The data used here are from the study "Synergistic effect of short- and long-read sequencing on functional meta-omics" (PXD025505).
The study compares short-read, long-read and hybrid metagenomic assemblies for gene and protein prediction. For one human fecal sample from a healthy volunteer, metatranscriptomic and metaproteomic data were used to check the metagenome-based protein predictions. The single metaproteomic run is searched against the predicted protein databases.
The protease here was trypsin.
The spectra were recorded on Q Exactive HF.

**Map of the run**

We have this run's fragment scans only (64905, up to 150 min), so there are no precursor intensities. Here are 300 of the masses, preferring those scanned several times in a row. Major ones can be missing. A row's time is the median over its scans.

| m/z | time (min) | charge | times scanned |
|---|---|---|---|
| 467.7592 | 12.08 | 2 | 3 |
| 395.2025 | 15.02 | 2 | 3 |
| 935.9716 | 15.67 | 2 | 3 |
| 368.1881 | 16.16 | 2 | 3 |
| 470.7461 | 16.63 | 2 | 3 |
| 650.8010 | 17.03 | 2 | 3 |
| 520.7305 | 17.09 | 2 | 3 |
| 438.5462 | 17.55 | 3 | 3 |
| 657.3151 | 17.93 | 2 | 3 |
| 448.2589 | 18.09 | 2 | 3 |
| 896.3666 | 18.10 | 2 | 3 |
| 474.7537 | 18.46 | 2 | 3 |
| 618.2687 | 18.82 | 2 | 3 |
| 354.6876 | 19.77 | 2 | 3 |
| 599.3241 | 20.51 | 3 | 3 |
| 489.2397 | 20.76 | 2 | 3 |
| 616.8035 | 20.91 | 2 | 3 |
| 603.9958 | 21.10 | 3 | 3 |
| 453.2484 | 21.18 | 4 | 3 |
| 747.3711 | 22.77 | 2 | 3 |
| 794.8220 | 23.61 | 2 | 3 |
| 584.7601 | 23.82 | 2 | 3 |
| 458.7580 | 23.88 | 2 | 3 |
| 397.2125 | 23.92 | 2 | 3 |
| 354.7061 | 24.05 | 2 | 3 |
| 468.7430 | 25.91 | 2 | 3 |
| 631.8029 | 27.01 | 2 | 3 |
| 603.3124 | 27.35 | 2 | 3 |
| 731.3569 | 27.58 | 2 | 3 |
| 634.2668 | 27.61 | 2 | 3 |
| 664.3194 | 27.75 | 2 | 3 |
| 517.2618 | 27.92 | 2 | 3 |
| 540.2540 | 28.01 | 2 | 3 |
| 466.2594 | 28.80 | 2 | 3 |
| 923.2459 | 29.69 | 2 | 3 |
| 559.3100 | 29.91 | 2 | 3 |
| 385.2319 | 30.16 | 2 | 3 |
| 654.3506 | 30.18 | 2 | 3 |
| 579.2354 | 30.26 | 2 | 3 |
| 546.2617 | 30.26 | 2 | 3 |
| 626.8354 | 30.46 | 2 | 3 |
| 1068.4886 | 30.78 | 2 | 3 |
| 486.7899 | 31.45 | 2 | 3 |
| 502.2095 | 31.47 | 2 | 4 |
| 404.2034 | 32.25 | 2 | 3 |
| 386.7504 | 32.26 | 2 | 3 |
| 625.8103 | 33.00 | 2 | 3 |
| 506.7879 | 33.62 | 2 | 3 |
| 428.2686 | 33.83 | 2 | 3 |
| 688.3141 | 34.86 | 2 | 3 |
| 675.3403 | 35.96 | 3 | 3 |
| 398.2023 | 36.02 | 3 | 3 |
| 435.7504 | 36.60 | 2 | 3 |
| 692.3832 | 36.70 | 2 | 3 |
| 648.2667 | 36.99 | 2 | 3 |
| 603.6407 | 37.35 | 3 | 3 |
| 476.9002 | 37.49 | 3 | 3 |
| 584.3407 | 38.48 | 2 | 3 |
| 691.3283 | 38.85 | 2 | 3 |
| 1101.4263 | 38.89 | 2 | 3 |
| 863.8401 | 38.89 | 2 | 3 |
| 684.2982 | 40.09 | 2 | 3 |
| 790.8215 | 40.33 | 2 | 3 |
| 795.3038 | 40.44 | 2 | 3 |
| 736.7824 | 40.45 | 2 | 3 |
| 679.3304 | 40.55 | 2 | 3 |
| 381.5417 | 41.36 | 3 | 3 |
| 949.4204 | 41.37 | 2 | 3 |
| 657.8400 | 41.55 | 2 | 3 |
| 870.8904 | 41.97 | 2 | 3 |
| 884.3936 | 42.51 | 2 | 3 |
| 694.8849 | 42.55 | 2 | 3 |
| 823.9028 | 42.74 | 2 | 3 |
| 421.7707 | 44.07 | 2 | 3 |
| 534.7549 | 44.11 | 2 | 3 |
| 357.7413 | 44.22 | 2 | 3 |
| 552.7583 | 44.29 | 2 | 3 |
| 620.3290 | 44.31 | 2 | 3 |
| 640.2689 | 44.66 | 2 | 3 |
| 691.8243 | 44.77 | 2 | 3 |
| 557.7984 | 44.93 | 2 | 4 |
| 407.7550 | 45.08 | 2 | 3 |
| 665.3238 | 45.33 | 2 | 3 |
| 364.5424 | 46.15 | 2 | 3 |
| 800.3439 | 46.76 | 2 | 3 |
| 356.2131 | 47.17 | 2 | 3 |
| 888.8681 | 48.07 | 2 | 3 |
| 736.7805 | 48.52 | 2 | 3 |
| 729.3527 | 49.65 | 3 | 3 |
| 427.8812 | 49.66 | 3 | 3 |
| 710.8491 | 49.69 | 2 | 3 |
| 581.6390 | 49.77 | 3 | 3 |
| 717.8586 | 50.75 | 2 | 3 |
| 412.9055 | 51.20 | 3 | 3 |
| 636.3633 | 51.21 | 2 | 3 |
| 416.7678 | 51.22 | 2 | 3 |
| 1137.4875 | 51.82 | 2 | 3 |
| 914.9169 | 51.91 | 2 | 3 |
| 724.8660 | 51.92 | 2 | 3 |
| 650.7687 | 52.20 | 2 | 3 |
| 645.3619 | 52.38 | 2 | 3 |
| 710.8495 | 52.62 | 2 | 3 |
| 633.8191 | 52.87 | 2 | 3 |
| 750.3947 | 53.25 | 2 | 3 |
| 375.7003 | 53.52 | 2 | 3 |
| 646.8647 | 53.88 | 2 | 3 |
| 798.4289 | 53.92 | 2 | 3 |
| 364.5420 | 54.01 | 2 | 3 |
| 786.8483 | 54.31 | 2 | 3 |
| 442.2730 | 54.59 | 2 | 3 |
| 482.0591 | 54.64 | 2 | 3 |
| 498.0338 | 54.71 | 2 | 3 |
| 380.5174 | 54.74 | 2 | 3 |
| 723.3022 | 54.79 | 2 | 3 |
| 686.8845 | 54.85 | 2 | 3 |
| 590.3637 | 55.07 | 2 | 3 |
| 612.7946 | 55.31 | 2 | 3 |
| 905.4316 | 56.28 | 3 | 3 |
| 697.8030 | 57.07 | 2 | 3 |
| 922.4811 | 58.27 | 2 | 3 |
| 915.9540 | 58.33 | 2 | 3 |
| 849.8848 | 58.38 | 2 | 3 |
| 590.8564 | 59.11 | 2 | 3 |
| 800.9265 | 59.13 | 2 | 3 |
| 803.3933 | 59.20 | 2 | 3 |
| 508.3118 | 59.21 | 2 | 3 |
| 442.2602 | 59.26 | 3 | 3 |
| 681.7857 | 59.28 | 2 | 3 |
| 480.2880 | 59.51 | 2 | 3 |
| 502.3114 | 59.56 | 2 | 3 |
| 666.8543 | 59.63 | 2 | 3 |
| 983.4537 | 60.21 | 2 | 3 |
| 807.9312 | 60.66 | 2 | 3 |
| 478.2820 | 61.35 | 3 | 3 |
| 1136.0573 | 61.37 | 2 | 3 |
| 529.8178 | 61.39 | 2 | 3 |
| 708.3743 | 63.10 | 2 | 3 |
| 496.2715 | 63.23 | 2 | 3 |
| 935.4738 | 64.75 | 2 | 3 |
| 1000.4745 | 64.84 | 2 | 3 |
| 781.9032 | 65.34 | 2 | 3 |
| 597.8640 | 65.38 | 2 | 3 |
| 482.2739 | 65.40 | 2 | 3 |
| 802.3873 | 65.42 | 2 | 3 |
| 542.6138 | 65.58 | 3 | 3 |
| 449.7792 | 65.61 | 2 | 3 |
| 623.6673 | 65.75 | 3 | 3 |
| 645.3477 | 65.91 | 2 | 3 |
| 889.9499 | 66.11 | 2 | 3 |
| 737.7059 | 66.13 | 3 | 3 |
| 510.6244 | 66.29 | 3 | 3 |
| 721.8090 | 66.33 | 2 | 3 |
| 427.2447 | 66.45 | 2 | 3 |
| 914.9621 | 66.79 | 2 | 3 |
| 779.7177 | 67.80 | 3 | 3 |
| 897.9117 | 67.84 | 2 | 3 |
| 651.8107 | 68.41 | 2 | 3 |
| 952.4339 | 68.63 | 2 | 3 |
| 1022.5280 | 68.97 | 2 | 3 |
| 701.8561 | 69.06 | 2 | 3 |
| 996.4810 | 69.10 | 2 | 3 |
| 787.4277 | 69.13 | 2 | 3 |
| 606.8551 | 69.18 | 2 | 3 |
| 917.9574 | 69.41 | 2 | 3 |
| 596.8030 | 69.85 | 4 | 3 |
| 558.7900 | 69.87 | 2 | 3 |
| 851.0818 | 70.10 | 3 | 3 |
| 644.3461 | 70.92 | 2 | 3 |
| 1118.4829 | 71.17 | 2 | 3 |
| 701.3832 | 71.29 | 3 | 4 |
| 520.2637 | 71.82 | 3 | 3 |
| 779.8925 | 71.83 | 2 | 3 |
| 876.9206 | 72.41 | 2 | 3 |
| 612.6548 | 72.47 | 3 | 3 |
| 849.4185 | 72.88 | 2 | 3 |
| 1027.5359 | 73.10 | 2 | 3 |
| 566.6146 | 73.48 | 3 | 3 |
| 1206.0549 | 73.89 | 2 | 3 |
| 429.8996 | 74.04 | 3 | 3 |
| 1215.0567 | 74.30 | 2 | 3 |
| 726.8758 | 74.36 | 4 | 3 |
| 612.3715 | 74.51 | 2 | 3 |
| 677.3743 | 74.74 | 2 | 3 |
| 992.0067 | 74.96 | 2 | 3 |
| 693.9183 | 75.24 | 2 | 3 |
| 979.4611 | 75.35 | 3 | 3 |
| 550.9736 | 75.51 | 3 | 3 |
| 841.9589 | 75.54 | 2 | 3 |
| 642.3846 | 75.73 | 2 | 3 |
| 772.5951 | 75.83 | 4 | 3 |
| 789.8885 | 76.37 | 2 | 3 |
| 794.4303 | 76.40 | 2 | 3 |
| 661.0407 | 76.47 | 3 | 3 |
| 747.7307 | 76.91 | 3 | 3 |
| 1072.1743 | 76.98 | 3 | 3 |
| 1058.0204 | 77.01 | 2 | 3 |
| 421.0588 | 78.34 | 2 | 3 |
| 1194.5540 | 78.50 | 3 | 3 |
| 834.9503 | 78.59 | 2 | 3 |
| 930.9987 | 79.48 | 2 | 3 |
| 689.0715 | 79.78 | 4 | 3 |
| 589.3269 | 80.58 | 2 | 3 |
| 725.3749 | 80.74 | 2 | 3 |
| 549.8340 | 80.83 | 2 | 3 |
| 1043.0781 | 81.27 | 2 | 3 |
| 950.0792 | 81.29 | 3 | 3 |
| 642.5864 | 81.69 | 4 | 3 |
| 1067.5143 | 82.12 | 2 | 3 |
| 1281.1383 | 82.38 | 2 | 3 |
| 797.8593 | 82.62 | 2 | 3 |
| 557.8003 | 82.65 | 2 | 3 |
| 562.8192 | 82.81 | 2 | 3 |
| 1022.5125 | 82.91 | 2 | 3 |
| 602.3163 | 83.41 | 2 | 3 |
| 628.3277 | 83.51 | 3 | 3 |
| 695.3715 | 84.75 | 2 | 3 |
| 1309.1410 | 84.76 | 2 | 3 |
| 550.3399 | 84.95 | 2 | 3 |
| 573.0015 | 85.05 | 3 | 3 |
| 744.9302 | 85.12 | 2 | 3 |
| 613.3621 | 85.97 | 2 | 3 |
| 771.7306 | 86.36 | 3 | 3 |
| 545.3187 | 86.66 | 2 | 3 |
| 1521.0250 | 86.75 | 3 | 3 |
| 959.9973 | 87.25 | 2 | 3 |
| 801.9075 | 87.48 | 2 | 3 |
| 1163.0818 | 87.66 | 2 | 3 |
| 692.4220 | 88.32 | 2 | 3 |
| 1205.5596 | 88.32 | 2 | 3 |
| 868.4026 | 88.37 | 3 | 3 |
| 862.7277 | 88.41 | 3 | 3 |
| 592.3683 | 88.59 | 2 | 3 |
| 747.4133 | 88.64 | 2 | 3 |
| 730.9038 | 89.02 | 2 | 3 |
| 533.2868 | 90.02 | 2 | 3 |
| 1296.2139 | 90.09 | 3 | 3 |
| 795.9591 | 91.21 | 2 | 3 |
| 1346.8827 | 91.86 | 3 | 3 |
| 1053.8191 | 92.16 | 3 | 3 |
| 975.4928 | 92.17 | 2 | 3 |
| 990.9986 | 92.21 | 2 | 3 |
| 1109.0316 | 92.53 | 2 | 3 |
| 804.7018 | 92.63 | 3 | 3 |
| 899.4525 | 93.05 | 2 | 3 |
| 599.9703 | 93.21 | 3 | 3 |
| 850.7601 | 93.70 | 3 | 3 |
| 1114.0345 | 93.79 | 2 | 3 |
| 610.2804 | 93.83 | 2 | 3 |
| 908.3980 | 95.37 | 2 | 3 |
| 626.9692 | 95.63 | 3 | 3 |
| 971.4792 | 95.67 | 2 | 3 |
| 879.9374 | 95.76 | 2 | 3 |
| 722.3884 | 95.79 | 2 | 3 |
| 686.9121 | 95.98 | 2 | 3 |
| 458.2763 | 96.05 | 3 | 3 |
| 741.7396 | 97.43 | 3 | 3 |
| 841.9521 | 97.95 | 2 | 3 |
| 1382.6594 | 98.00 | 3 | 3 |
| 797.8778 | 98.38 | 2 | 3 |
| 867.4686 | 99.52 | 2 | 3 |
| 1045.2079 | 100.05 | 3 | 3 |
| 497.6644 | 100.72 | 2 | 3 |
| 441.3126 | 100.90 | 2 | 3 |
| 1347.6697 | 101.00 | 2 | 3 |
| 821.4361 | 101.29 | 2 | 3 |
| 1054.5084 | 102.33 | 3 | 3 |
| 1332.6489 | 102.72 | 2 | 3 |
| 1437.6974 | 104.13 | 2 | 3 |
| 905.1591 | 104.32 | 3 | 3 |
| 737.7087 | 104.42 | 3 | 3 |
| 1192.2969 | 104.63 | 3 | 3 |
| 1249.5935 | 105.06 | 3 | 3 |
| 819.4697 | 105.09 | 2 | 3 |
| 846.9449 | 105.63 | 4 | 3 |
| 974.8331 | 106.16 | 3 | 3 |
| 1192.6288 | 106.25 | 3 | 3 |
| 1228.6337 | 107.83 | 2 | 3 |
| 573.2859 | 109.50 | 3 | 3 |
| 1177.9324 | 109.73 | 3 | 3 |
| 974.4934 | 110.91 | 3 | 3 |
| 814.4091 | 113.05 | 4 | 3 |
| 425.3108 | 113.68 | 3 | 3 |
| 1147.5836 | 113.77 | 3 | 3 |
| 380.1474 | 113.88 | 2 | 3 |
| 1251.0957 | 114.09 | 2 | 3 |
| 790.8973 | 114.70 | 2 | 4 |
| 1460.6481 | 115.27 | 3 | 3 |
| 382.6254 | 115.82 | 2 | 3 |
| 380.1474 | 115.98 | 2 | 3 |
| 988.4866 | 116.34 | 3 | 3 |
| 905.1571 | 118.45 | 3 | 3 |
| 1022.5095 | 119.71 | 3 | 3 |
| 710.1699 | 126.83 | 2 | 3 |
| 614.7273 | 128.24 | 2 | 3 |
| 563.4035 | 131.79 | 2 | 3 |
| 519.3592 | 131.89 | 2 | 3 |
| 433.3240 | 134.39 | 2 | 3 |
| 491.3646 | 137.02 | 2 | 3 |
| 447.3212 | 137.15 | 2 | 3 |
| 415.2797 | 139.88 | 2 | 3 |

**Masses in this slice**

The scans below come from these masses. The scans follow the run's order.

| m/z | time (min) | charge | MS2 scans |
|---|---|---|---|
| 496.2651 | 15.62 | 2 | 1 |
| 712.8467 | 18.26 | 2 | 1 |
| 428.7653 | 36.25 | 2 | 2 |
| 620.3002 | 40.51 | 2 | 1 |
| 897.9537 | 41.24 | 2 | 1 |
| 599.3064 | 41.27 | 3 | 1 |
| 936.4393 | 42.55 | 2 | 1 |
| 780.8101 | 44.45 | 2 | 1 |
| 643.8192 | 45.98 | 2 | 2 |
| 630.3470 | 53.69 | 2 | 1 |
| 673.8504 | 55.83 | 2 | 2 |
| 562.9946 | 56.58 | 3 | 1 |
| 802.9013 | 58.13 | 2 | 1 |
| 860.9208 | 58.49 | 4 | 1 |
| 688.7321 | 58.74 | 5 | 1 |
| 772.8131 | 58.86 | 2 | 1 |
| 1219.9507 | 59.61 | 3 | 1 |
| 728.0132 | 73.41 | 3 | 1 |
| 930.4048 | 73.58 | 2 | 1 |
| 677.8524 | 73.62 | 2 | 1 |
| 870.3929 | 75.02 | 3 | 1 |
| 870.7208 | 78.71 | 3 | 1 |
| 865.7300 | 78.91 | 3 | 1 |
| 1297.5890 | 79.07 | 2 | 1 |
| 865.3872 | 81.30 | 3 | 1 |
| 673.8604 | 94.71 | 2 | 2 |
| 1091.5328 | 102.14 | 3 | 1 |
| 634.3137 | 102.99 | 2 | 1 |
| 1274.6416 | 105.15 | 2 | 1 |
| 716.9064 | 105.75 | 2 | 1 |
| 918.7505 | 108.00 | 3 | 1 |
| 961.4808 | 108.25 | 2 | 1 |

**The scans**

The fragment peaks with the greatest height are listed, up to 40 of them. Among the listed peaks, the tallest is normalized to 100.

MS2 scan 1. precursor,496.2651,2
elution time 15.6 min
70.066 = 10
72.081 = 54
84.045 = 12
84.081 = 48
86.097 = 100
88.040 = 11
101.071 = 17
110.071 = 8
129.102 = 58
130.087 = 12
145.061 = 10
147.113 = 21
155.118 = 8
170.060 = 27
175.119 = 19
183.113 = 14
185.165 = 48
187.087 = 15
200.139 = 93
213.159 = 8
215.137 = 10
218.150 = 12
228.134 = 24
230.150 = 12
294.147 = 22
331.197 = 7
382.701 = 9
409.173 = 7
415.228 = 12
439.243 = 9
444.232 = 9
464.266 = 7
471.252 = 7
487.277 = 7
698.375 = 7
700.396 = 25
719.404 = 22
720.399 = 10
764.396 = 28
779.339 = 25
Potential peptides:
- NLGGIKDM[Oxidation]K - moderate, 80%
- other - very low, 20%
Peak labels: 147.113 [y1] | 294.147 [y2] | 409.173 [y3] | 764.396 [y7] | 382.701 [y7++] | 439.243 [y8++] | 228.134 [b2] | 698.375 [b7] | 129.102 [y1-H2O] | 130.087 [y1-NH3] | 230.150 [y2-CH4SO] | 700.396 [y7-CH4SO] | 200.139 [a2] | 464.266 [p-CH4SO++] | 84.081 [imm(K-NH3)] | 86.097 [imm(L/I)] | 88.040 [imm(D)]

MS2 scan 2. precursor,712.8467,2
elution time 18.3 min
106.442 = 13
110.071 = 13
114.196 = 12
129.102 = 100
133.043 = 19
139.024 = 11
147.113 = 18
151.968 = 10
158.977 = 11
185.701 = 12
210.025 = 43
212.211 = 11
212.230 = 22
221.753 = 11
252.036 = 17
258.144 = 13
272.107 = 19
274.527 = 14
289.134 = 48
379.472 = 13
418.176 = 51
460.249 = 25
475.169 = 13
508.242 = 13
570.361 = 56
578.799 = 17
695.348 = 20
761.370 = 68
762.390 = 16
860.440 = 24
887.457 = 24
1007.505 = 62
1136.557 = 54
Potential peptides:
- C[Carbamidomethyl]KEFVTAEGQQK - very high, 99%
Peak labels: 147.113 [y1] | 460.249 [y4] | 761.370 [y7] | 860.440 [y8] | 1007.505 [y9] | 1136.557 [y10] | 289.134 [b2] | 418.176 [b3] | 129.102 [y1-H2O] | 258.144 [y2-NH3] | 272.107 [b2-NH3] | 133.043 [a1]

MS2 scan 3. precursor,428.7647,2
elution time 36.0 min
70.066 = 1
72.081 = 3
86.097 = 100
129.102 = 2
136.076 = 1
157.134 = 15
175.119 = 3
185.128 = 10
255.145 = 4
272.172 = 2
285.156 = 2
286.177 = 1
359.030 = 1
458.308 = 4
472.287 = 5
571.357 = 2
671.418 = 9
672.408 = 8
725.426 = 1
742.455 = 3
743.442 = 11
Potential peptides:
- IAVDAVIR - high, 95%
Peak labels: 175.119 [y1] | 458.308 [y4] | 672.408 [y6] | 743.442 [y7] | 185.128 [b2] | 725.426 [y7-H2O] | 157.134 [a2] | 72.081 [imm(V)] | 86.097 [imm(L/I)]

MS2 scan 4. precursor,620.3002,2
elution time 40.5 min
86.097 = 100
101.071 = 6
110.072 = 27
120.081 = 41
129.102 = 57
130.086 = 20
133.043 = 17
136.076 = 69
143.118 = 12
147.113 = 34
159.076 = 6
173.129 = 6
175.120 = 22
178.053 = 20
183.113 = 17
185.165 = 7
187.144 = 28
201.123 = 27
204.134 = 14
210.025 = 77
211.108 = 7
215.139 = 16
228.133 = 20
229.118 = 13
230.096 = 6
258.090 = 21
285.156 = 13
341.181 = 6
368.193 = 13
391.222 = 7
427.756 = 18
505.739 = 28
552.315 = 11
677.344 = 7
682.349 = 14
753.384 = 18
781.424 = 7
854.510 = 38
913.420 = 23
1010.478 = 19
Potential peptides: unidentified

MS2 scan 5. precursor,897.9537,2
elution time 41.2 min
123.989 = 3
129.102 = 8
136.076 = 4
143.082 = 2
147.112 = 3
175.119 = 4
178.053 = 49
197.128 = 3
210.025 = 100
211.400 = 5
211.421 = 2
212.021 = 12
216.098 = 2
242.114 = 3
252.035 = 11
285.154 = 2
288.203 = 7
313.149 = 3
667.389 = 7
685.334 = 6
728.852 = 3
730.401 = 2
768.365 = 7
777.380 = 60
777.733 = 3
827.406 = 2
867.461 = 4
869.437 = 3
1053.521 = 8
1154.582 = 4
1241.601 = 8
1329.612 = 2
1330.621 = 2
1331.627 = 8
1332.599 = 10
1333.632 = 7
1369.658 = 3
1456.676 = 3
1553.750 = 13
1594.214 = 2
Potential peptides:
- AAVPSGASTGEHEALELR - very high, 99%
Peak labels: 175.119 [y1] | 288.203 [y2] | 730.401 [y6] | 867.461 [y7] | 1053.521 [y9] | 1154.582 [y10] | 1241.601 [y11] | 1369.658 [y13] | 685.334 [y13++] | 1456.676 [y14] | 728.852 [y14++] | 1553.750 [y15] | 777.380 [y15++] | 143.082 [b2] | 768.365 [y15-H2O++] | 216.098 [int(SGA)] | 242.114 [int(PSG)] | 313.149 [int(PSGA)]

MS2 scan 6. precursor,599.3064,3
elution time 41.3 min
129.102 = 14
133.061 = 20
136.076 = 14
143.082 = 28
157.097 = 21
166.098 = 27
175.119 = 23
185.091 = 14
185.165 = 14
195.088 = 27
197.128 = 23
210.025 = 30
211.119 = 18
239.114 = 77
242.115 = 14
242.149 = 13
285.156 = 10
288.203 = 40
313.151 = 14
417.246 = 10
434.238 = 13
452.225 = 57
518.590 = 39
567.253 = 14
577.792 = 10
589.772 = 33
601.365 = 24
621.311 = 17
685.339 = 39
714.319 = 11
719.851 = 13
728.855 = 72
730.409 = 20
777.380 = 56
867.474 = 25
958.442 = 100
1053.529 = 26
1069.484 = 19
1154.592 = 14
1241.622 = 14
Potential peptides:
- AAVPSGASTGEHEALELR picked at isotope +1 - very high, 99%
Peak labels: 175.119 [y1] | 288.203 [y2] | 417.246 [y3] | 601.365 [y5] | 730.409 [y6] | 867.474 [y7] | 434.238 [y7++] | 1053.529 [y9] | 1154.592 [y10] | 577.792 [y10++] | 1241.622 [y11] | 621.311 [y11++] | 685.339 [y13++] | 728.855 [y14++] | 777.380 [y15++] | 518.590 [y15+++] | 143.082 [b2] | 242.149 [b3] | 719.851 [y14-H2O++] | 157.097 [int(PS-CO)] | 185.091 [int(PS)] | 197.128 [int(VP)] | 242.115 [int(PSG)] | 313.151 [int(PSGA)]

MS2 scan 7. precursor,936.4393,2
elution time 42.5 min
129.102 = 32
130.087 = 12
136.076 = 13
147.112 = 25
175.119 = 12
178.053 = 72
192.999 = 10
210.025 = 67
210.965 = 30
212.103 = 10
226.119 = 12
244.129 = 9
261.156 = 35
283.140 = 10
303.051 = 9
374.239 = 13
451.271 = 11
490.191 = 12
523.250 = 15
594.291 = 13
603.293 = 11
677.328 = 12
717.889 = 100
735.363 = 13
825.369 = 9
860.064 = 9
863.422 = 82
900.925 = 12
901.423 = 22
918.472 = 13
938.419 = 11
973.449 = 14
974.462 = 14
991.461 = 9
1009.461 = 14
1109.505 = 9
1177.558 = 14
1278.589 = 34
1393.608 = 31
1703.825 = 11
Potential peptides:
- APGGPVDTGEQPYNDINK - very high, 99%
Peak labels: 147.112 [y1] | 261.156 [y2] | 374.239 [y3] | 863.422 [y7] | 1177.558 [y10] | 1278.589 [y11] | 1393.608 [y12] | 900.925 [y17++] | 226.119 [b3] | 283.140 [b4] | 594.291 [b7] | 1009.461 [b11] | 129.102 [y1-H2O] | 130.087 [y1-NH3] | 244.129 [y2-NH3] | 974.462 [y8-NH3] | 677.328 [b8-H2O] | 991.461 [b11-H2O] | 212.103 [int(PGG)] | 490.191 [int(PYND)] | 523.250 [int(PGGPVD)] | 136.076 [imm(Y)] | 901.423 [y17++ iso1]

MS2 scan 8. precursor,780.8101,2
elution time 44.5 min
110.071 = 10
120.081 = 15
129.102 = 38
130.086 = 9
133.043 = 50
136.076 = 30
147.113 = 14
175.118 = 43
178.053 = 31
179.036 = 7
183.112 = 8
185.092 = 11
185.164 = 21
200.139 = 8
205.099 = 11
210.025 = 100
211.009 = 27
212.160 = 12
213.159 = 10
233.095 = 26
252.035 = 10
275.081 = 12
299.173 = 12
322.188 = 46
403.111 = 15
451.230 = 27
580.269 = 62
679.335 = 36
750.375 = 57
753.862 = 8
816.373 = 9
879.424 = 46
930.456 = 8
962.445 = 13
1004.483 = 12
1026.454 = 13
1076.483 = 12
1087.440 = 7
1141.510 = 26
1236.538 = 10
Potential peptides:
- EMC[Carbamidomethyl]NM[Oxidation]EAVEEFR - very high, 99%
Peak labels: 175.118 [y1] | 322.188 [y2] | 451.230 [y3] | 580.269 [y4] | 679.335 [y5] | 750.375 [y6] | 879.424 [y7] | 1026.454 [y8] | 403.111 [b3-H2O] | 233.095 [a2] | 275.081 [int(C[Carbamidomethyl]N)] | 120.081 [imm(F)] | 133.043 [imm(C(cam))]

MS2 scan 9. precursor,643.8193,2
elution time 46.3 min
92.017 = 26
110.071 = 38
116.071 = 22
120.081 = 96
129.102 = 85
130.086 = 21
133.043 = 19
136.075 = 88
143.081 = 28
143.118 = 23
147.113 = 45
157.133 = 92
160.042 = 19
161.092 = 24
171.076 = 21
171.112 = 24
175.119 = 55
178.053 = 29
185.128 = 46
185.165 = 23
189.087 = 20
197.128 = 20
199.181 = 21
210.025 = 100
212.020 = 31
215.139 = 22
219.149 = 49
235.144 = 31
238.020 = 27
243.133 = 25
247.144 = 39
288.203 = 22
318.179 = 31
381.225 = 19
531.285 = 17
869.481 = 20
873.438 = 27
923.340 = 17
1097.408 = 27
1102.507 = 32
Potential peptides:
- ALNDNNLDELR - high, 90%
Peak labels: 175.119 [y1] | 288.203 [y2] | 873.438 [y7] | 1102.507 [y9] | 185.128 [b2] | 157.133 [a2]

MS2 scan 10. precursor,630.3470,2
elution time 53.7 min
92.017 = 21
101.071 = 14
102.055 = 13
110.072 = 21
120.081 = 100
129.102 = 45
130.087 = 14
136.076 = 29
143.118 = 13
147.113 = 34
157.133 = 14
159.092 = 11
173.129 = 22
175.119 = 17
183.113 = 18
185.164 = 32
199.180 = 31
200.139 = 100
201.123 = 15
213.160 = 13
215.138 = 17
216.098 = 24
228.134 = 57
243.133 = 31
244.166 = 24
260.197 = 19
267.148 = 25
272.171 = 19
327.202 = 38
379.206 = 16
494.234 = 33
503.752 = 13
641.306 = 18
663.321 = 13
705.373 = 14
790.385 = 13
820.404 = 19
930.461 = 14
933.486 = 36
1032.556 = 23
Potential peptides:
- NLVLDTTGADIK - very high, 99%
Peak labels: 147.113 [y1] | 260.197 [y2] | 705.373 [y7] | 820.404 [y8] | 933.486 [y9] | 1032.556 [y10] | 228.134 [b2] | 327.202 [b3] | 129.102 [y1-H2O] | 130.087 [y1-NH3] | 200.139 [a2]

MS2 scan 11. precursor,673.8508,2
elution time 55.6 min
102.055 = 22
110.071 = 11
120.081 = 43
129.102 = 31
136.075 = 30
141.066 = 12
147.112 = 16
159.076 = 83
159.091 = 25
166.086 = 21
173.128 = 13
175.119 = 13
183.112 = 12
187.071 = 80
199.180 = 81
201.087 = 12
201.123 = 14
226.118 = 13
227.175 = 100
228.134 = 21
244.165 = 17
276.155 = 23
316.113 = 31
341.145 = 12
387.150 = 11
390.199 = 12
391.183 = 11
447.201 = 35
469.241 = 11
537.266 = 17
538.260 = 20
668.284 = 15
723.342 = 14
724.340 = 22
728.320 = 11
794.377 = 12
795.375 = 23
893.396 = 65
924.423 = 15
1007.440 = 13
Potential peptides:
- ILLNPQDKDGSF - high, 85%
- other - very low, 15%
Peak labels: 166.086 [y1] | 668.284 [y6] | 893.396 [y8] | 447.201 [y8++] | 1007.440 [y9] | 227.175 [b2] | 199.180 [a2] | 341.145 [int(PQD)] | 469.241 [int(PQDK)] | 120.081 [imm(F)]

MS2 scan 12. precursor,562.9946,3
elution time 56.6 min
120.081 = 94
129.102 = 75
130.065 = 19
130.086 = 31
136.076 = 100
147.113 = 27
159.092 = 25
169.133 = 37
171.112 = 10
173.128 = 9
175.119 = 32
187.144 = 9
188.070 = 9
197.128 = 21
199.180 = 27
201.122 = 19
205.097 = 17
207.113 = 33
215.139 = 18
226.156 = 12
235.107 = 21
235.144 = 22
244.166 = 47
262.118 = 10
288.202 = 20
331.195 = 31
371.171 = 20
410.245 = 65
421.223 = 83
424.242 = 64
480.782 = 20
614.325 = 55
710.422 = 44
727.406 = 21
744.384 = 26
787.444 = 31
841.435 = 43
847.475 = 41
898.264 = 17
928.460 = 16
Potential peptides:
- ITERPLHILPWSPK - very high, 99%
Peak labels: 147.113 [y1] | 244.166 [y2] | 331.195 [y3] | 614.325 [y5] | 727.406 [y6] | 787.444 [y13++] | 215.139 [b2] | 710.422 [b6] | 847.475 [b7] | 424.242 [b7++] | 480.782 [b8++] | 129.102 [y1-H2O] | 130.086 [y1-NH3] | 226.156 [y2-H2O] | 197.128 [b2-H2O] | 187.144 [a2] | 371.171 [int(PWS)] | 159.092 [imm(W)]

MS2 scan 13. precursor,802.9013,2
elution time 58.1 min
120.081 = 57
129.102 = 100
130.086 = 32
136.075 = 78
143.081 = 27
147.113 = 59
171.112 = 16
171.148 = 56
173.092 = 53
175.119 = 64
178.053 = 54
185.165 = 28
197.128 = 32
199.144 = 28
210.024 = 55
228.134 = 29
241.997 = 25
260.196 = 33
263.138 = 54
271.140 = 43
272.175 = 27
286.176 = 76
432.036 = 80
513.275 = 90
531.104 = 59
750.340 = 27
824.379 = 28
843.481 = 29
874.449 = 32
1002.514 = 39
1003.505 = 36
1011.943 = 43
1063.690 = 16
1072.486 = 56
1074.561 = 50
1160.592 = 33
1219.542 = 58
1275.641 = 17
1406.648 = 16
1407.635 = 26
Potential peptides:
- VVMDGTGAELLTNER - high, 90%
- TALVFGQMNEPPGSR picked at isotope +1 - very low, 5%
More than one peptide fits the precursor and some of the fragments.
Peak labels for the leading candidate: 175.119 [y1] | 874.449 [y7] | 1002.514 [y9] | 1160.592 [y11] | 1275.641 [y12] | 1406.648 [y13] | 199.144 [b2] | 171.148 [a2]

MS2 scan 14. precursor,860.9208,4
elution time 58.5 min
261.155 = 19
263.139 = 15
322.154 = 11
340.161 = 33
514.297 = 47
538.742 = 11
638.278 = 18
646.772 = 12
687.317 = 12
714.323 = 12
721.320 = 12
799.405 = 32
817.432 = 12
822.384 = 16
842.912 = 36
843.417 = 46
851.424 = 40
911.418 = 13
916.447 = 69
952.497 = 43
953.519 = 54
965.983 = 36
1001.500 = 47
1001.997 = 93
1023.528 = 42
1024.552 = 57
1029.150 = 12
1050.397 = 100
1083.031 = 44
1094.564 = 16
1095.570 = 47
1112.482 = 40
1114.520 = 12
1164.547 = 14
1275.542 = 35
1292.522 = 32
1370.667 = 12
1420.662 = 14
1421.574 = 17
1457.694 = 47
Potential peptides:
- TTHPNTSTASNYYAVFSHINDRPSTYPGVNK picked at isotope +1 - high, 90%
Peak labels: 261.155 [y2] | 514.297 [y5] | 799.405 [y14++] | 842.912 [y15++] | 916.447 [y16++] | 965.983 [y17++] | 1001.500 [y18++] | 1083.031 [y19++] | 1164.547 [y20++] | 340.161 [b3] | 911.418 [b9] | 1112.482 [b11] | 1275.542 [b12] | 638.278 [b12++] | 322.154 [b3-H2O] | 721.320 [b7-H2O] | 822.384 [b8-H2O] | 1421.574 [b13-NH3] | 843.417 [y15++ iso1] | 1001.997 [y18++ iso1]

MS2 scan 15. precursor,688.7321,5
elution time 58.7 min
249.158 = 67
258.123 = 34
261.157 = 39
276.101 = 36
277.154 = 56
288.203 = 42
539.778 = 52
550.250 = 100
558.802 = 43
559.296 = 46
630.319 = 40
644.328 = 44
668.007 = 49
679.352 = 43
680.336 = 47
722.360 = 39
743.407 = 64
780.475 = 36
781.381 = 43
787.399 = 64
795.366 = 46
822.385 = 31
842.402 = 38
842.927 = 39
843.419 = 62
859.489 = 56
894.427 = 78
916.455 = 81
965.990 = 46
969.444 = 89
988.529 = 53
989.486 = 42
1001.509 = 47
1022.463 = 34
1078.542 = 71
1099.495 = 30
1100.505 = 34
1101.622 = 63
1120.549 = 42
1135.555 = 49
Potential peptides:
- TTHPNTSTASNYYAVFSHINDRPSTYPGVNK - low, 60%
- other - low, 40%
Peak labels: 261.157 [y2] | 842.927 [y15++] | 916.455 [y16++] | 965.990 [y17++] | 644.328 [y17+++] | 1001.509 [y18++] | 668.007 [y18+++] | 722.360 [y19+++]

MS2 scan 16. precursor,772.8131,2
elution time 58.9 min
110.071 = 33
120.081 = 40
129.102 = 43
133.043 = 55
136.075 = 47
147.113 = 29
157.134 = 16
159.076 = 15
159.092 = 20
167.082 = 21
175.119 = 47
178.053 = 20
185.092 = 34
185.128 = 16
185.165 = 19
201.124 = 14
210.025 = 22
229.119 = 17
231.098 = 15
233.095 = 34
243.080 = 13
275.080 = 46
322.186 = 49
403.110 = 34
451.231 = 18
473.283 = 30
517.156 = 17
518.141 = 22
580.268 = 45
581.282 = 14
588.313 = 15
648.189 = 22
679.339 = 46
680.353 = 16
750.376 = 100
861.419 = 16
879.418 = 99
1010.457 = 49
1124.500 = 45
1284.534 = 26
Compared with scan 8, the neutral mass is about 15.99 Da lighter. Shared peaks include that scan's y1, y2, y3, y4, y5, y6 and y7. Shifted by that mass: scan 8's y8 to 1010.457.
Potential peptides:
- EMC[Carbamidomethyl]NMEAVEEFR - very high, 99%
Peak labels: 175.119 [y1] | 322.186 [y2] | 451.231 [y3] | 580.268 [y4] | 679.339 [y5] | 750.376 [y6] | 879.418 [y7] | 1010.457 [y8] | 1124.500 [y9] | 1284.534 [y10] | 243.080 [b2-H2O] | 403.110 [b3-H2O] | 517.156 [b4-H2O] | 518.141 [b4-NH3] | 648.189 [b5-H2O] | 233.095 [a2] | 201.124 [int(VE-CO)] | 229.119 [int(VE)] | 275.080 [int(C[Carbamidomethyl]N)] | 120.081 [imm(F)] | 133.043 [imm(C(cam))]

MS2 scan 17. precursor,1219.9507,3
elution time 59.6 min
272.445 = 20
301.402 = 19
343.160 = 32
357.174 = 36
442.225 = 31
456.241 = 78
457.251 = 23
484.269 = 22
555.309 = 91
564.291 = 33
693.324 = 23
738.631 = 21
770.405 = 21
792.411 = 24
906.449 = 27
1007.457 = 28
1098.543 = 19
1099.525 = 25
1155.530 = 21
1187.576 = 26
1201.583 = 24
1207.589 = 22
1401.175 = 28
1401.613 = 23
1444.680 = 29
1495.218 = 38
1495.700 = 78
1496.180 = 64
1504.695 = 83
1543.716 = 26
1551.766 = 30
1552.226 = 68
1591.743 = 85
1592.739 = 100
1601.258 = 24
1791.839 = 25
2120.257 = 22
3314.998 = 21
Potential peptides:
- LAGDVVITSTATTQGVHDVTVSPATNNTNVEGSTTAK picked at isotope +1 - high, 90%
Peak labels: 564.291 [y6] | 693.324 [y7] | 792.411 [y8] | 906.449 [y9] | 1504.695 [y15] | 1591.743 [y16] | 1791.839 [y18] | 1401.175 [y28++] | 1444.680 [y29++] | 1495.218 [y30++] | 1551.766 [y31++] | 1601.258 [y32++] | 357.174 [b4] | 456.241 [b5] | 555.309 [b6] | 343.160 [int(NVE)] | 1592.739 [y16 iso1]

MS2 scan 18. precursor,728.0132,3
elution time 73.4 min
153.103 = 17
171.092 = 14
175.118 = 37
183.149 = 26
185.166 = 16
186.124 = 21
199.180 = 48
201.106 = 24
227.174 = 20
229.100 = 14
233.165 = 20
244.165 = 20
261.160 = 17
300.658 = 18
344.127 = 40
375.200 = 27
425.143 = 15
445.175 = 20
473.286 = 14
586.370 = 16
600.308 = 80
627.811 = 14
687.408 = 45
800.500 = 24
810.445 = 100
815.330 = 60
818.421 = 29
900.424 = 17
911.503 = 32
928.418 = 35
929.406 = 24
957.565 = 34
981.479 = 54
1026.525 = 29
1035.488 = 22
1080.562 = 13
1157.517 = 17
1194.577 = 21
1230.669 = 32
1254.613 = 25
Potential peptides:
- DGHDFSVGIPMDTPIPQAER - high, 90%
Peak labels: 175.118 [y1] | 375.200 [y3] | 600.308 [y5] | 300.658 [y5++] | 810.445 [y7] | 911.503 [y8] | 1026.525 [y9] | 1254.613 [y11] | 627.811 [y11++] | 425.143 [b4] | 815.330 [b8] | 928.418 [b9] | 900.424 [a9] | 201.106 [int(PM-CO)] | 229.100 [int(PM)] | 344.127 [int(PMD)] | 445.175 [int(PMDT)]

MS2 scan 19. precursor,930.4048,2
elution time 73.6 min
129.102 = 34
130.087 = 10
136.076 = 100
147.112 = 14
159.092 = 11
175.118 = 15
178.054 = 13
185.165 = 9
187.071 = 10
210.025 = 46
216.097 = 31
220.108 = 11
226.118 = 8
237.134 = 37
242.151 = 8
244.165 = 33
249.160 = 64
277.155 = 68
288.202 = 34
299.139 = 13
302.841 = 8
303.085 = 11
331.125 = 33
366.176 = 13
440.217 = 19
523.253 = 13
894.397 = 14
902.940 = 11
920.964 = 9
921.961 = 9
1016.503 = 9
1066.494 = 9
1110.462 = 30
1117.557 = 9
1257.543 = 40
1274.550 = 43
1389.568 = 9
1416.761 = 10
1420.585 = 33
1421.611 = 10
Potential peptides:
- YLYYFSEGNEAFGGDK - high, 90%
Peak labels: 147.112 [y1] | 523.253 [y5] | 894.397 [y9] | 1110.462 [y11] | 1257.543 [y12] | 1420.585 [y13] | 277.155 [b2] | 440.217 [b3] | 129.102 [y1-H2O] | 130.087 [y1-NH3] | 249.160 [a2] | 187.071 [int(EG)] | 136.076 [imm(Y)]

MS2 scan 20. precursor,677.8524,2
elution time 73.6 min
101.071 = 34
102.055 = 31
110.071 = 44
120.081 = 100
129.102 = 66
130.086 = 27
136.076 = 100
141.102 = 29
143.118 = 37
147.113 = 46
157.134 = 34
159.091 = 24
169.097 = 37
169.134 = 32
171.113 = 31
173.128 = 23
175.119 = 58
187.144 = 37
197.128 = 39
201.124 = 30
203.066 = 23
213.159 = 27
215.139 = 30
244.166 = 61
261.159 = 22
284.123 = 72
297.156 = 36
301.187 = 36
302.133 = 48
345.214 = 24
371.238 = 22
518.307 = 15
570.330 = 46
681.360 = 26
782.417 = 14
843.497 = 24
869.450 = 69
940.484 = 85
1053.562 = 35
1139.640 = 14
Potential peptides:
- DSVLASTYFPVR - very high, 99%
Peak labels: 175.119 [y1] | 371.238 [y3] | 518.307 [y4] | 681.360 [y5] | 782.417 [y6] | 869.450 [y7] | 940.484 [y8] | 1053.562 [y9] | 203.066 [b2] | 302.133 [b3] | 284.123 [b3-H2O] | 169.134 [int(PV-CO)] | 197.128 [int(PV)] | 213.159 [int(VL)] | 120.081 [imm(F)] | 136.076 [imm(Y)]

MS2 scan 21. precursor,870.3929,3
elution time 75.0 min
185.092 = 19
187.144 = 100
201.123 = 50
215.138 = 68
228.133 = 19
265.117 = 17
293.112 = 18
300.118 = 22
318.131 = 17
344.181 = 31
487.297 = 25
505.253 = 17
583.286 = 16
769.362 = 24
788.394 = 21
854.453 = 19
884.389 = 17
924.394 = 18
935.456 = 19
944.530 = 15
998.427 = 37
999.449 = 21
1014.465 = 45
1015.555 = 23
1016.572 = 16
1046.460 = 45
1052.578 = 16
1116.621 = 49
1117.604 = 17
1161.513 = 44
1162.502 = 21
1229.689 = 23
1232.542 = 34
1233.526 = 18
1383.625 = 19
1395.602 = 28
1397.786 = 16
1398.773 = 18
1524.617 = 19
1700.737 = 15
Potential peptides:
- SITTDPFM[Oxidation]TTDNGNYFWDRPSK - high, 90%
Peak labels: 487.297 [y4] | 788.394 [y6] | 935.456 [y7] | 1383.625 [y11] | 1700.737 [y14] | 924.394 [y15++] | 1046.460 [y17++] | 201.123 [b2]

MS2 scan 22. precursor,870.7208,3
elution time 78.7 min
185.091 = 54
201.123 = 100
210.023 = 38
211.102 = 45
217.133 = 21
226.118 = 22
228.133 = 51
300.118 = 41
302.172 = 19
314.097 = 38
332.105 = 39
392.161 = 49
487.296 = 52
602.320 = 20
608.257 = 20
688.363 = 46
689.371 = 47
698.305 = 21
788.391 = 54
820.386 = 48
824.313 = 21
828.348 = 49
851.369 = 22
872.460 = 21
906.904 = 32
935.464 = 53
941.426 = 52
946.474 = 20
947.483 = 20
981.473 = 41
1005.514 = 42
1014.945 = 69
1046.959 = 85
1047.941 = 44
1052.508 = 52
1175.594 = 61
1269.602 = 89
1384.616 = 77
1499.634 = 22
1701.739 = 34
Compared with scan 21, the neutral mass is about 0.98 Da heavier. Recurring here: that scan's b2, y4, y6 and y7. Shifted by that mass, divided by the ion's charge: that scan's y11 to 1384.616, y14 to 1701.739, y17++ to 1046.959.
Potential peptides:
- SITTDPFM[Oxidation]TTDN[Deamidated]GNYFWDRPSK - high, 95%
Peak labels: 487.296 [y4] | 602.320 [y5] | 788.391 [y6] | 935.464 [y7] | 1269.602 [y10] | 1384.616 [y11] | 1499.634 [y12] | 1701.739 [y14] | 851.369 [y14++] | 1046.959 [y17++] | 201.123 [b2] | 302.172 [b3] | 1014.945 [y17-CH4SO++] | 314.097 [int(TDN[Deamidated]-H2O)] | 332.105 [int(TDN[Deamidated])] | 392.161 [int(PFM[Oxidation])]

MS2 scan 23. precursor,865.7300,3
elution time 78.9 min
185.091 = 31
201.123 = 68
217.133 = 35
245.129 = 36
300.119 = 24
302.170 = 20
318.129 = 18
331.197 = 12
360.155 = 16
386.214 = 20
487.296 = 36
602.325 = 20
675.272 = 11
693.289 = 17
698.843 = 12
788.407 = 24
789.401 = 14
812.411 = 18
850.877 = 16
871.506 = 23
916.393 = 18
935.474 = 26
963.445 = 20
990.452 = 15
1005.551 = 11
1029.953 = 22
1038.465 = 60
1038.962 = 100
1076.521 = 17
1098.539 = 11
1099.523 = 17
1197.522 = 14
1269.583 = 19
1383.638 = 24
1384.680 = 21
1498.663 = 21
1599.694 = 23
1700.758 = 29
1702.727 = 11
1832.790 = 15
Potential peptides:
- SITTDPFMTTDNGNYFWDRPSK picked at isotope +2 - very high, 99%
Peak labels: 331.197 [y3] | 487.296 [y4] | 602.325 [y5] | 788.407 [y6] | 935.474 [y7] | 1098.539 [y8] | 1269.583 [y10] | 1383.638 [y11] | 1498.663 [y12] | 1599.694 [y13] | 1700.758 [y14] | 850.877 [y14++] | 916.393 [y15++] | 1038.465 [y17++] | 201.123 [b2] | 302.170 [b3] | 1029.953 [y17-NH3++] | 185.091 [int(PS)] | 217.133 [int(PF-CO)] | 245.129 [int(PF)] | 300.119 [int(TTD-H2O)] | 318.129 [int(TTD)] | 360.155 [int(DPF)] | 693.289 [int(PFMTTD)] | 1038.962 [y17++ iso1]

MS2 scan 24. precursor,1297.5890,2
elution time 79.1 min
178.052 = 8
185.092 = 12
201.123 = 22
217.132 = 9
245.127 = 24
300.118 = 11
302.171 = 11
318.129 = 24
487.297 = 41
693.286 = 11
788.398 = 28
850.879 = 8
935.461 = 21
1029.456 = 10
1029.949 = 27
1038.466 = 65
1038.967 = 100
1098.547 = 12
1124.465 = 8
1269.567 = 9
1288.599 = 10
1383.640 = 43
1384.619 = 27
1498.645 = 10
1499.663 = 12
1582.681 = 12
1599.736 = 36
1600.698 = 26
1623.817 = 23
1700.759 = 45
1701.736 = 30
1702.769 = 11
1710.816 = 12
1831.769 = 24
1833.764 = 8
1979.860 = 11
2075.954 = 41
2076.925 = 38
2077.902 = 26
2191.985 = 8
Potential peptides:
- SITTDPFMTTDNGNYFWDRPSK picked at isotope +1 - high, 90%
Peak labels: 487.297 [y4] | 788.398 [y6] | 935.461 [y7] | 1098.547 [y8] | 1383.640 [y11] | 1498.645 [y12] | 1599.736 [y13] | 1700.759 [y14] | 850.879 [y14++] | 2075.954 [y17] | 1038.466 [y17++] | 201.123 [b2] | 302.171 [b3] | 1582.681 [y13-NH3] | 1029.456 [y17-H2O++] | 1029.949 [y17-NH3++] | 1288.599 [p-NH3++] | 185.092 [int(PS)] | 217.132 [int(PF-CO)] | 245.127 [int(PF)] | 300.118 [int(TTD-H2O)] | 318.129 [int(TTD)] | 693.286 [int(PFMTTD)] | 1038.967 [y17++ iso1]

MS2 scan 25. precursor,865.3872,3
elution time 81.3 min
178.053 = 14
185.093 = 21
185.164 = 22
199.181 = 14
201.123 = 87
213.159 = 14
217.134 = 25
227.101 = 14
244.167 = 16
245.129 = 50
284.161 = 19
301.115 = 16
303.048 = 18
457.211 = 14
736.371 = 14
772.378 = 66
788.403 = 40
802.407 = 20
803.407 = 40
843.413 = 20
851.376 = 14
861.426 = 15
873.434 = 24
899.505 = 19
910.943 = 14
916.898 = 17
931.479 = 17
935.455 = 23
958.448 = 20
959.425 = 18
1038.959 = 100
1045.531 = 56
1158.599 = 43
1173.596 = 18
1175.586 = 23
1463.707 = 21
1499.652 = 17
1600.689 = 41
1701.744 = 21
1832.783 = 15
Against scan 22, this peptide measures about 16.00 Da lighter. Recurring here: that scan's b2, y6, y12, y14 and y14++. Shifted by that mass, divided by the ion's charge: that scan's y17++ to 1038.959.
Potential peptides:
- SITTDPFMTTDN[Deamidated]GNYFWDRPSK - moderate, 65%
- SITTDPFMTTDNGN[Deamidated]YFWDRPSK - very low, 15%
- other - very low, 20%
Same sequence; the site is what is uncertain.
Peak labels for the leading candidate: 788.403 [y6] | 1499.652 [y12] | 1600.689 [y13] | 1701.744 [y14] | 851.376 [y14++] | 1832.783 [y15] | 916.898 [y15++] | 1038.959 [y17++] | 201.123 [b2] | 284.161 [b3-H2O]

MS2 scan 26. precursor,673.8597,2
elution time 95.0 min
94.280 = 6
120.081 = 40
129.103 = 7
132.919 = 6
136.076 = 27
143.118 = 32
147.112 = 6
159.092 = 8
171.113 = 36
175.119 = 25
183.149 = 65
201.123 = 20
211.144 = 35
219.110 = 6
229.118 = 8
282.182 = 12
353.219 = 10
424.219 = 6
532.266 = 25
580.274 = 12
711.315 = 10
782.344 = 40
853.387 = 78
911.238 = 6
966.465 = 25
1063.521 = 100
Potential peptides:
- GILPLAAMFEER - very high, 99%
Peak labels: 175.119 [y1] | 580.274 [y4] | 711.315 [y5] | 782.344 [y6] | 853.387 [y7] | 966.465 [y8] | 1063.521 [y9] | 532.266 [y9++] | 171.113 [b2] | 143.118 [a2] | 183.149 [int(LP-CO)] | 211.144 [int(LP)] | 282.182 [int(PLA)] | 353.219 [int(PLAA)] | 120.081 [imm(F)]

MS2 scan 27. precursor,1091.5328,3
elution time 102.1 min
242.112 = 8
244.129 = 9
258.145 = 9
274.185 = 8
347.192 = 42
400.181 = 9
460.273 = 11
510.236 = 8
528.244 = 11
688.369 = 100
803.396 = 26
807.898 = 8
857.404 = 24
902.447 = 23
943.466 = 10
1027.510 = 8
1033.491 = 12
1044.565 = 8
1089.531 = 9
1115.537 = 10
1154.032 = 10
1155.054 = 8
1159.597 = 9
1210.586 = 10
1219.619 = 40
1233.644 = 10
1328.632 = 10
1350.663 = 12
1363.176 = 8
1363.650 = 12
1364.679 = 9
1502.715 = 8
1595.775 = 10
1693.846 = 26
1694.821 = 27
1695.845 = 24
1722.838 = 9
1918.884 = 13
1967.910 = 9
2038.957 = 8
Potential peptides:
- GTTGTQASFLELFDGDQETIDKIDPMIAEK picked at isotope +2 - low, 55%
- GTTGTQASFLELFDGDQ[Deamidated]ETIDKIDPMIAEK picked at isotope +1 - very low, 35%
The extra dalton could be deamidation or an isotope peak.
Peak labels for the leading candidate: 347.192 [y3] | 460.273 [y4] | 688.369 [y6] | 803.396 [y7] | 1044.565 [y9] | 1159.597 [y10] | 1089.531 [y19++] | 1210.586 [y21++] | 1363.176 [y24++] | 258.145 [y2-H2O] | 242.112 [b3-H2O] | 400.181 [b5-H2O] | 528.244 [b6-H2O] | 244.129 [int(DK)]

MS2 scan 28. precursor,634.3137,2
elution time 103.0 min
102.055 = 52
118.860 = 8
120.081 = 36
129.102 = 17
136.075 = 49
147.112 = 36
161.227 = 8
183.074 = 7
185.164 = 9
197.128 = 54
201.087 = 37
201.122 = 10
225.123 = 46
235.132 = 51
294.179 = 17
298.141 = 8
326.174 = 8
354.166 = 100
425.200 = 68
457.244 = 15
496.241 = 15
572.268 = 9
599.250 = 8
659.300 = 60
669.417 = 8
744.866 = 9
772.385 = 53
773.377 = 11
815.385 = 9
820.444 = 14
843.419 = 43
Potential peptides:
- [Gln->pyro-Glu]-QLEAAISDYFK - very high, 99%
Peak labels: 147.112 [y1] | 294.179 [y2] | 457.244 [y3] | 572.268 [y4] | 659.300 [y5] | 772.385 [y6] | 843.419 [y7] | 225.123 [b2] | 354.166 [b3] | 425.200 [b4] | 496.241 [b5] | 129.102 [y1-H2O] | 197.128 [a2] | 326.174 [a3] | 183.074 [int(EA-H2O)] | 201.087 [int(EA)] | 201.122 [int(IS)] | 102.055 [imm(E)] | 120.081 [imm(F)] | 136.075 [imm(Y)]

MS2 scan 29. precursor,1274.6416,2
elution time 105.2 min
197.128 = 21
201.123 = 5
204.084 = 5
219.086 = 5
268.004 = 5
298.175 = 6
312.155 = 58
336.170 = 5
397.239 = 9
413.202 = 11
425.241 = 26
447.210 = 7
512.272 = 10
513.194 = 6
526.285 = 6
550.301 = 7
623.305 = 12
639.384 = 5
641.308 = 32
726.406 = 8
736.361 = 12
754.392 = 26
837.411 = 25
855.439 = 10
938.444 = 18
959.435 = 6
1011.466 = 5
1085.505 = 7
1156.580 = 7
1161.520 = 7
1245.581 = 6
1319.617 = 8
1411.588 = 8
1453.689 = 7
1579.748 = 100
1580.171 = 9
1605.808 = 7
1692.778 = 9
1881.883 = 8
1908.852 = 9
Potential peptides:
- LTPVN[Deamidated]LSEIPYYAFTTGEFAGQK picked at isotope +1 - high, 90%
Peak labels: 550.301 [y5] | 736.361 [y7] | 837.411 [y8] | 938.444 [y9] | 1085.505 [y10] | 1156.580 [y11] | 1319.617 [y12] | 1579.748 [y14] | 526.285 [b5] | 639.384 [b6] | 726.406 [b7] | 855.439 [b8] | 197.128 [b2-H2O] | 201.123 [int(LS)] | 298.175 [int(TPV)] | 312.155 [int(PVN[Deamidated])] | 413.202 [int(TPVN[Deamidated])] | 425.241 [int(PVN[Deamidated]L)] | 512.272 [int(PVN[Deamidated]LS)]

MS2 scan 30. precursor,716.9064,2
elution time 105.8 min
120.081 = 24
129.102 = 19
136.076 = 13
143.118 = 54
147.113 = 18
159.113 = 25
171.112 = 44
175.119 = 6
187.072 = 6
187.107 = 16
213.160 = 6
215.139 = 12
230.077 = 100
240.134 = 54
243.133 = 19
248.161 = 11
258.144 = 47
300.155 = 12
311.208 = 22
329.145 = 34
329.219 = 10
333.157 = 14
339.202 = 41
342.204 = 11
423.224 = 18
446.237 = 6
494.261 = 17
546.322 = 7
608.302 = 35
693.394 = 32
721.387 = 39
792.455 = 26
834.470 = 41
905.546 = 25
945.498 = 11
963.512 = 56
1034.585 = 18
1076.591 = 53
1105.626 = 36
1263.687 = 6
Potential peptides:
- GLSVLELINAFEK - very high, 99%
Peak labels: 147.113 [y1] | 423.224 [y3] | 494.261 [y4] | 608.302 [y5] | 721.387 [y6] | 834.470 [y7] | 963.512 [y8] | 1076.591 [y9] | 171.112 [b2] | 258.144 [b3] | 129.102 [y1-H2O] | 945.498 [y8-H2O] | 240.134 [b3-H2O] | 339.202 [b4-H2O] | 143.118 [a2] | 159.113 [int(SV-CO)] | 187.107 [int(SV)] | 213.160 [int(VL)] | 215.139 [int(LE-CO)] | 243.133 [int(LE)] | 333.157 [int(NAF)] | 342.204 [int(VLE)] | 446.237 [int(INAF)] | 120.081 [imm(F)]

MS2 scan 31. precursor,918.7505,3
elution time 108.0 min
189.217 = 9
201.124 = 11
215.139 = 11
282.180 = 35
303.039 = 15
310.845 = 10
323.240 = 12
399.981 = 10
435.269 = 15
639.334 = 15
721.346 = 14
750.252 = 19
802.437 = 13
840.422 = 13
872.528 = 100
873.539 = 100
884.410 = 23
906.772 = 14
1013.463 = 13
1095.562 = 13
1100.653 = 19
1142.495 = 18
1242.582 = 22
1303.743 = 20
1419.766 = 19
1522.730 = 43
Potential peptides:
- ESC[Carbamidomethyl]NNYYEAVPAIVEEYMNEISK picked at isotope +2 - low, 60%
- other - low, 40%
Peak labels: 721.346 [y6] | 884.410 [y7] | 1142.495 [y9] | 1522.730 [y13] | 282.180 [int(PAI)]

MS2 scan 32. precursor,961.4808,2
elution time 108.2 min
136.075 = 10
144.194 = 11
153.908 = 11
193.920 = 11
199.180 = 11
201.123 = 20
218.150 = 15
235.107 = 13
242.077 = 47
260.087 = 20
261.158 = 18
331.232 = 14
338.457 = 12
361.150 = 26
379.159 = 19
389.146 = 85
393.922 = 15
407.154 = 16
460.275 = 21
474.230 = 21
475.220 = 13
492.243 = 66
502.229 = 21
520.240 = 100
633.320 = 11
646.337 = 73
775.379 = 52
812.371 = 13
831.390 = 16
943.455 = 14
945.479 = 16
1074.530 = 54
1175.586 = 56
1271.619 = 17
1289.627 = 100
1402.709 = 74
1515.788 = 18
Potential peptides:
- N[Deamidated]GSFLLNTIWEGEELAK - very high, 98%
Peak labels: 218.150 [y2] | 331.232 [y3] | 460.275 [y4] | 646.337 [y6] | 775.379 [y7] | 1074.530 [y9] | 1175.586 [y10] | 1289.627 [y11] | 1402.709 [y12] | 1515.788 [y13] | 260.087 [b3] | 407.154 [b4] | 520.240 [b5] | 633.320 [b6] | 201.123 [y2-NH3] | 943.455 [y8-H2O] | 1271.619 [y11-H2O] | 242.077 [b3-H2O] | 389.146 [b4-H2O] | 502.229 [b5-H2O] | 831.390 [b8-NH3] | 379.159 [a4] | 492.243 [a5] | 235.107 [int(SF)] | 261.158 [int(FL)]

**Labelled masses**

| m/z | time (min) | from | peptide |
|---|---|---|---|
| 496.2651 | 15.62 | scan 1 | NLGGIKDM[Oxidation]K (uncertain) |
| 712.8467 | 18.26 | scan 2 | C[Carbamidomethyl]KEFVTAEGQQK |
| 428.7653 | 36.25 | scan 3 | IAVDAVIR |
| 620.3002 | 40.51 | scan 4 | unknown |
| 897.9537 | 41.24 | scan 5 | AAVPSGASTGEHEALELR |
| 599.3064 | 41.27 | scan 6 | AAVPSGASTGEHEALELR picked at isotope +1 |
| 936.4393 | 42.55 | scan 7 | APGGPVDTGEQPYNDINK |
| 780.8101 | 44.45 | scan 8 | EMC[Carbamidomethyl]NM[Oxidation]EAVEEFR |
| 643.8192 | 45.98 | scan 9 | ALNDNNLDELR |
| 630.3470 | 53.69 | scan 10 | NLVLDTTGADIK |
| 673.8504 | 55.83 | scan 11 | ILLNPQDKDGSF |
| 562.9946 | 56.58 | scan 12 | ITERPLHILPWSPK |
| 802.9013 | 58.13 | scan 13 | VVMDGTGAELLTNER |
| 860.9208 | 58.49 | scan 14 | TTHPNTSTASNYYAVFSHINDRPSTYPGVNK picked at isotope +1 |
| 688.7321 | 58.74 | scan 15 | TTHPNTSTASNYYAVFSHINDRPSTYPGVNK (uncertain) |
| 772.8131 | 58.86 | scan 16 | EMC[Carbamidomethyl]NMEAVEEFR |
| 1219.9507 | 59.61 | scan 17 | LAGDVVITSTATTQGVHDVTVSPATNNTNVEGSTTAK picked at isotope +1 |
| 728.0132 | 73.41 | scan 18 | DGHDFSVGIPMDTPIPQAER |
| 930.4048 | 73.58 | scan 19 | YLYYFSEGNEAFGGDK |
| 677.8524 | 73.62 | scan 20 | DSVLASTYFPVR |
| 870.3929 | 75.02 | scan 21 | SITTDPFM[Oxidation]TTDNGNYFWDRPSK |
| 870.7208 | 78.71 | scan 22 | SITTDPFM[Oxidation]TTDN[Deamidated]GNYFWDRPSK |
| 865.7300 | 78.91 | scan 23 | SITTDPFMTTDNGNYFWDRPSK picked at isotope +2 |
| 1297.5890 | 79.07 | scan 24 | SITTDPFMTTDNGNYFWDRPSK picked at isotope +1 |
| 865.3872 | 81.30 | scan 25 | SITTDPFMTTDN[Deamidated]GNYFWDRPSK (uncertain) |
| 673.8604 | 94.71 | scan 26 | GILPLAAMFEER |
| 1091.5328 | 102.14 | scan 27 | GTTGTQASFLELFDGDQETIDKIDPMIAEK picked at isotope +2 (uncertain) |
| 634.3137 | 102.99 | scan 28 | [Gln->pyro-Glu]-QLEAAISDYFK |
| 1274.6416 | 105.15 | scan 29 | LTPVN[Deamidated]LSEIPYYAFTTGEFAGQK picked at isotope +1 |
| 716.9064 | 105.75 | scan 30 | GLSVLELINAFEK |
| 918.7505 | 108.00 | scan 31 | ESC[Carbamidomethyl]NNYYEAVPAIVEEYMNEISK picked at isotope +2 (uncertain) |
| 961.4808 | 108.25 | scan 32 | N[Deamidated]GSFLLNTIWEGEELAK |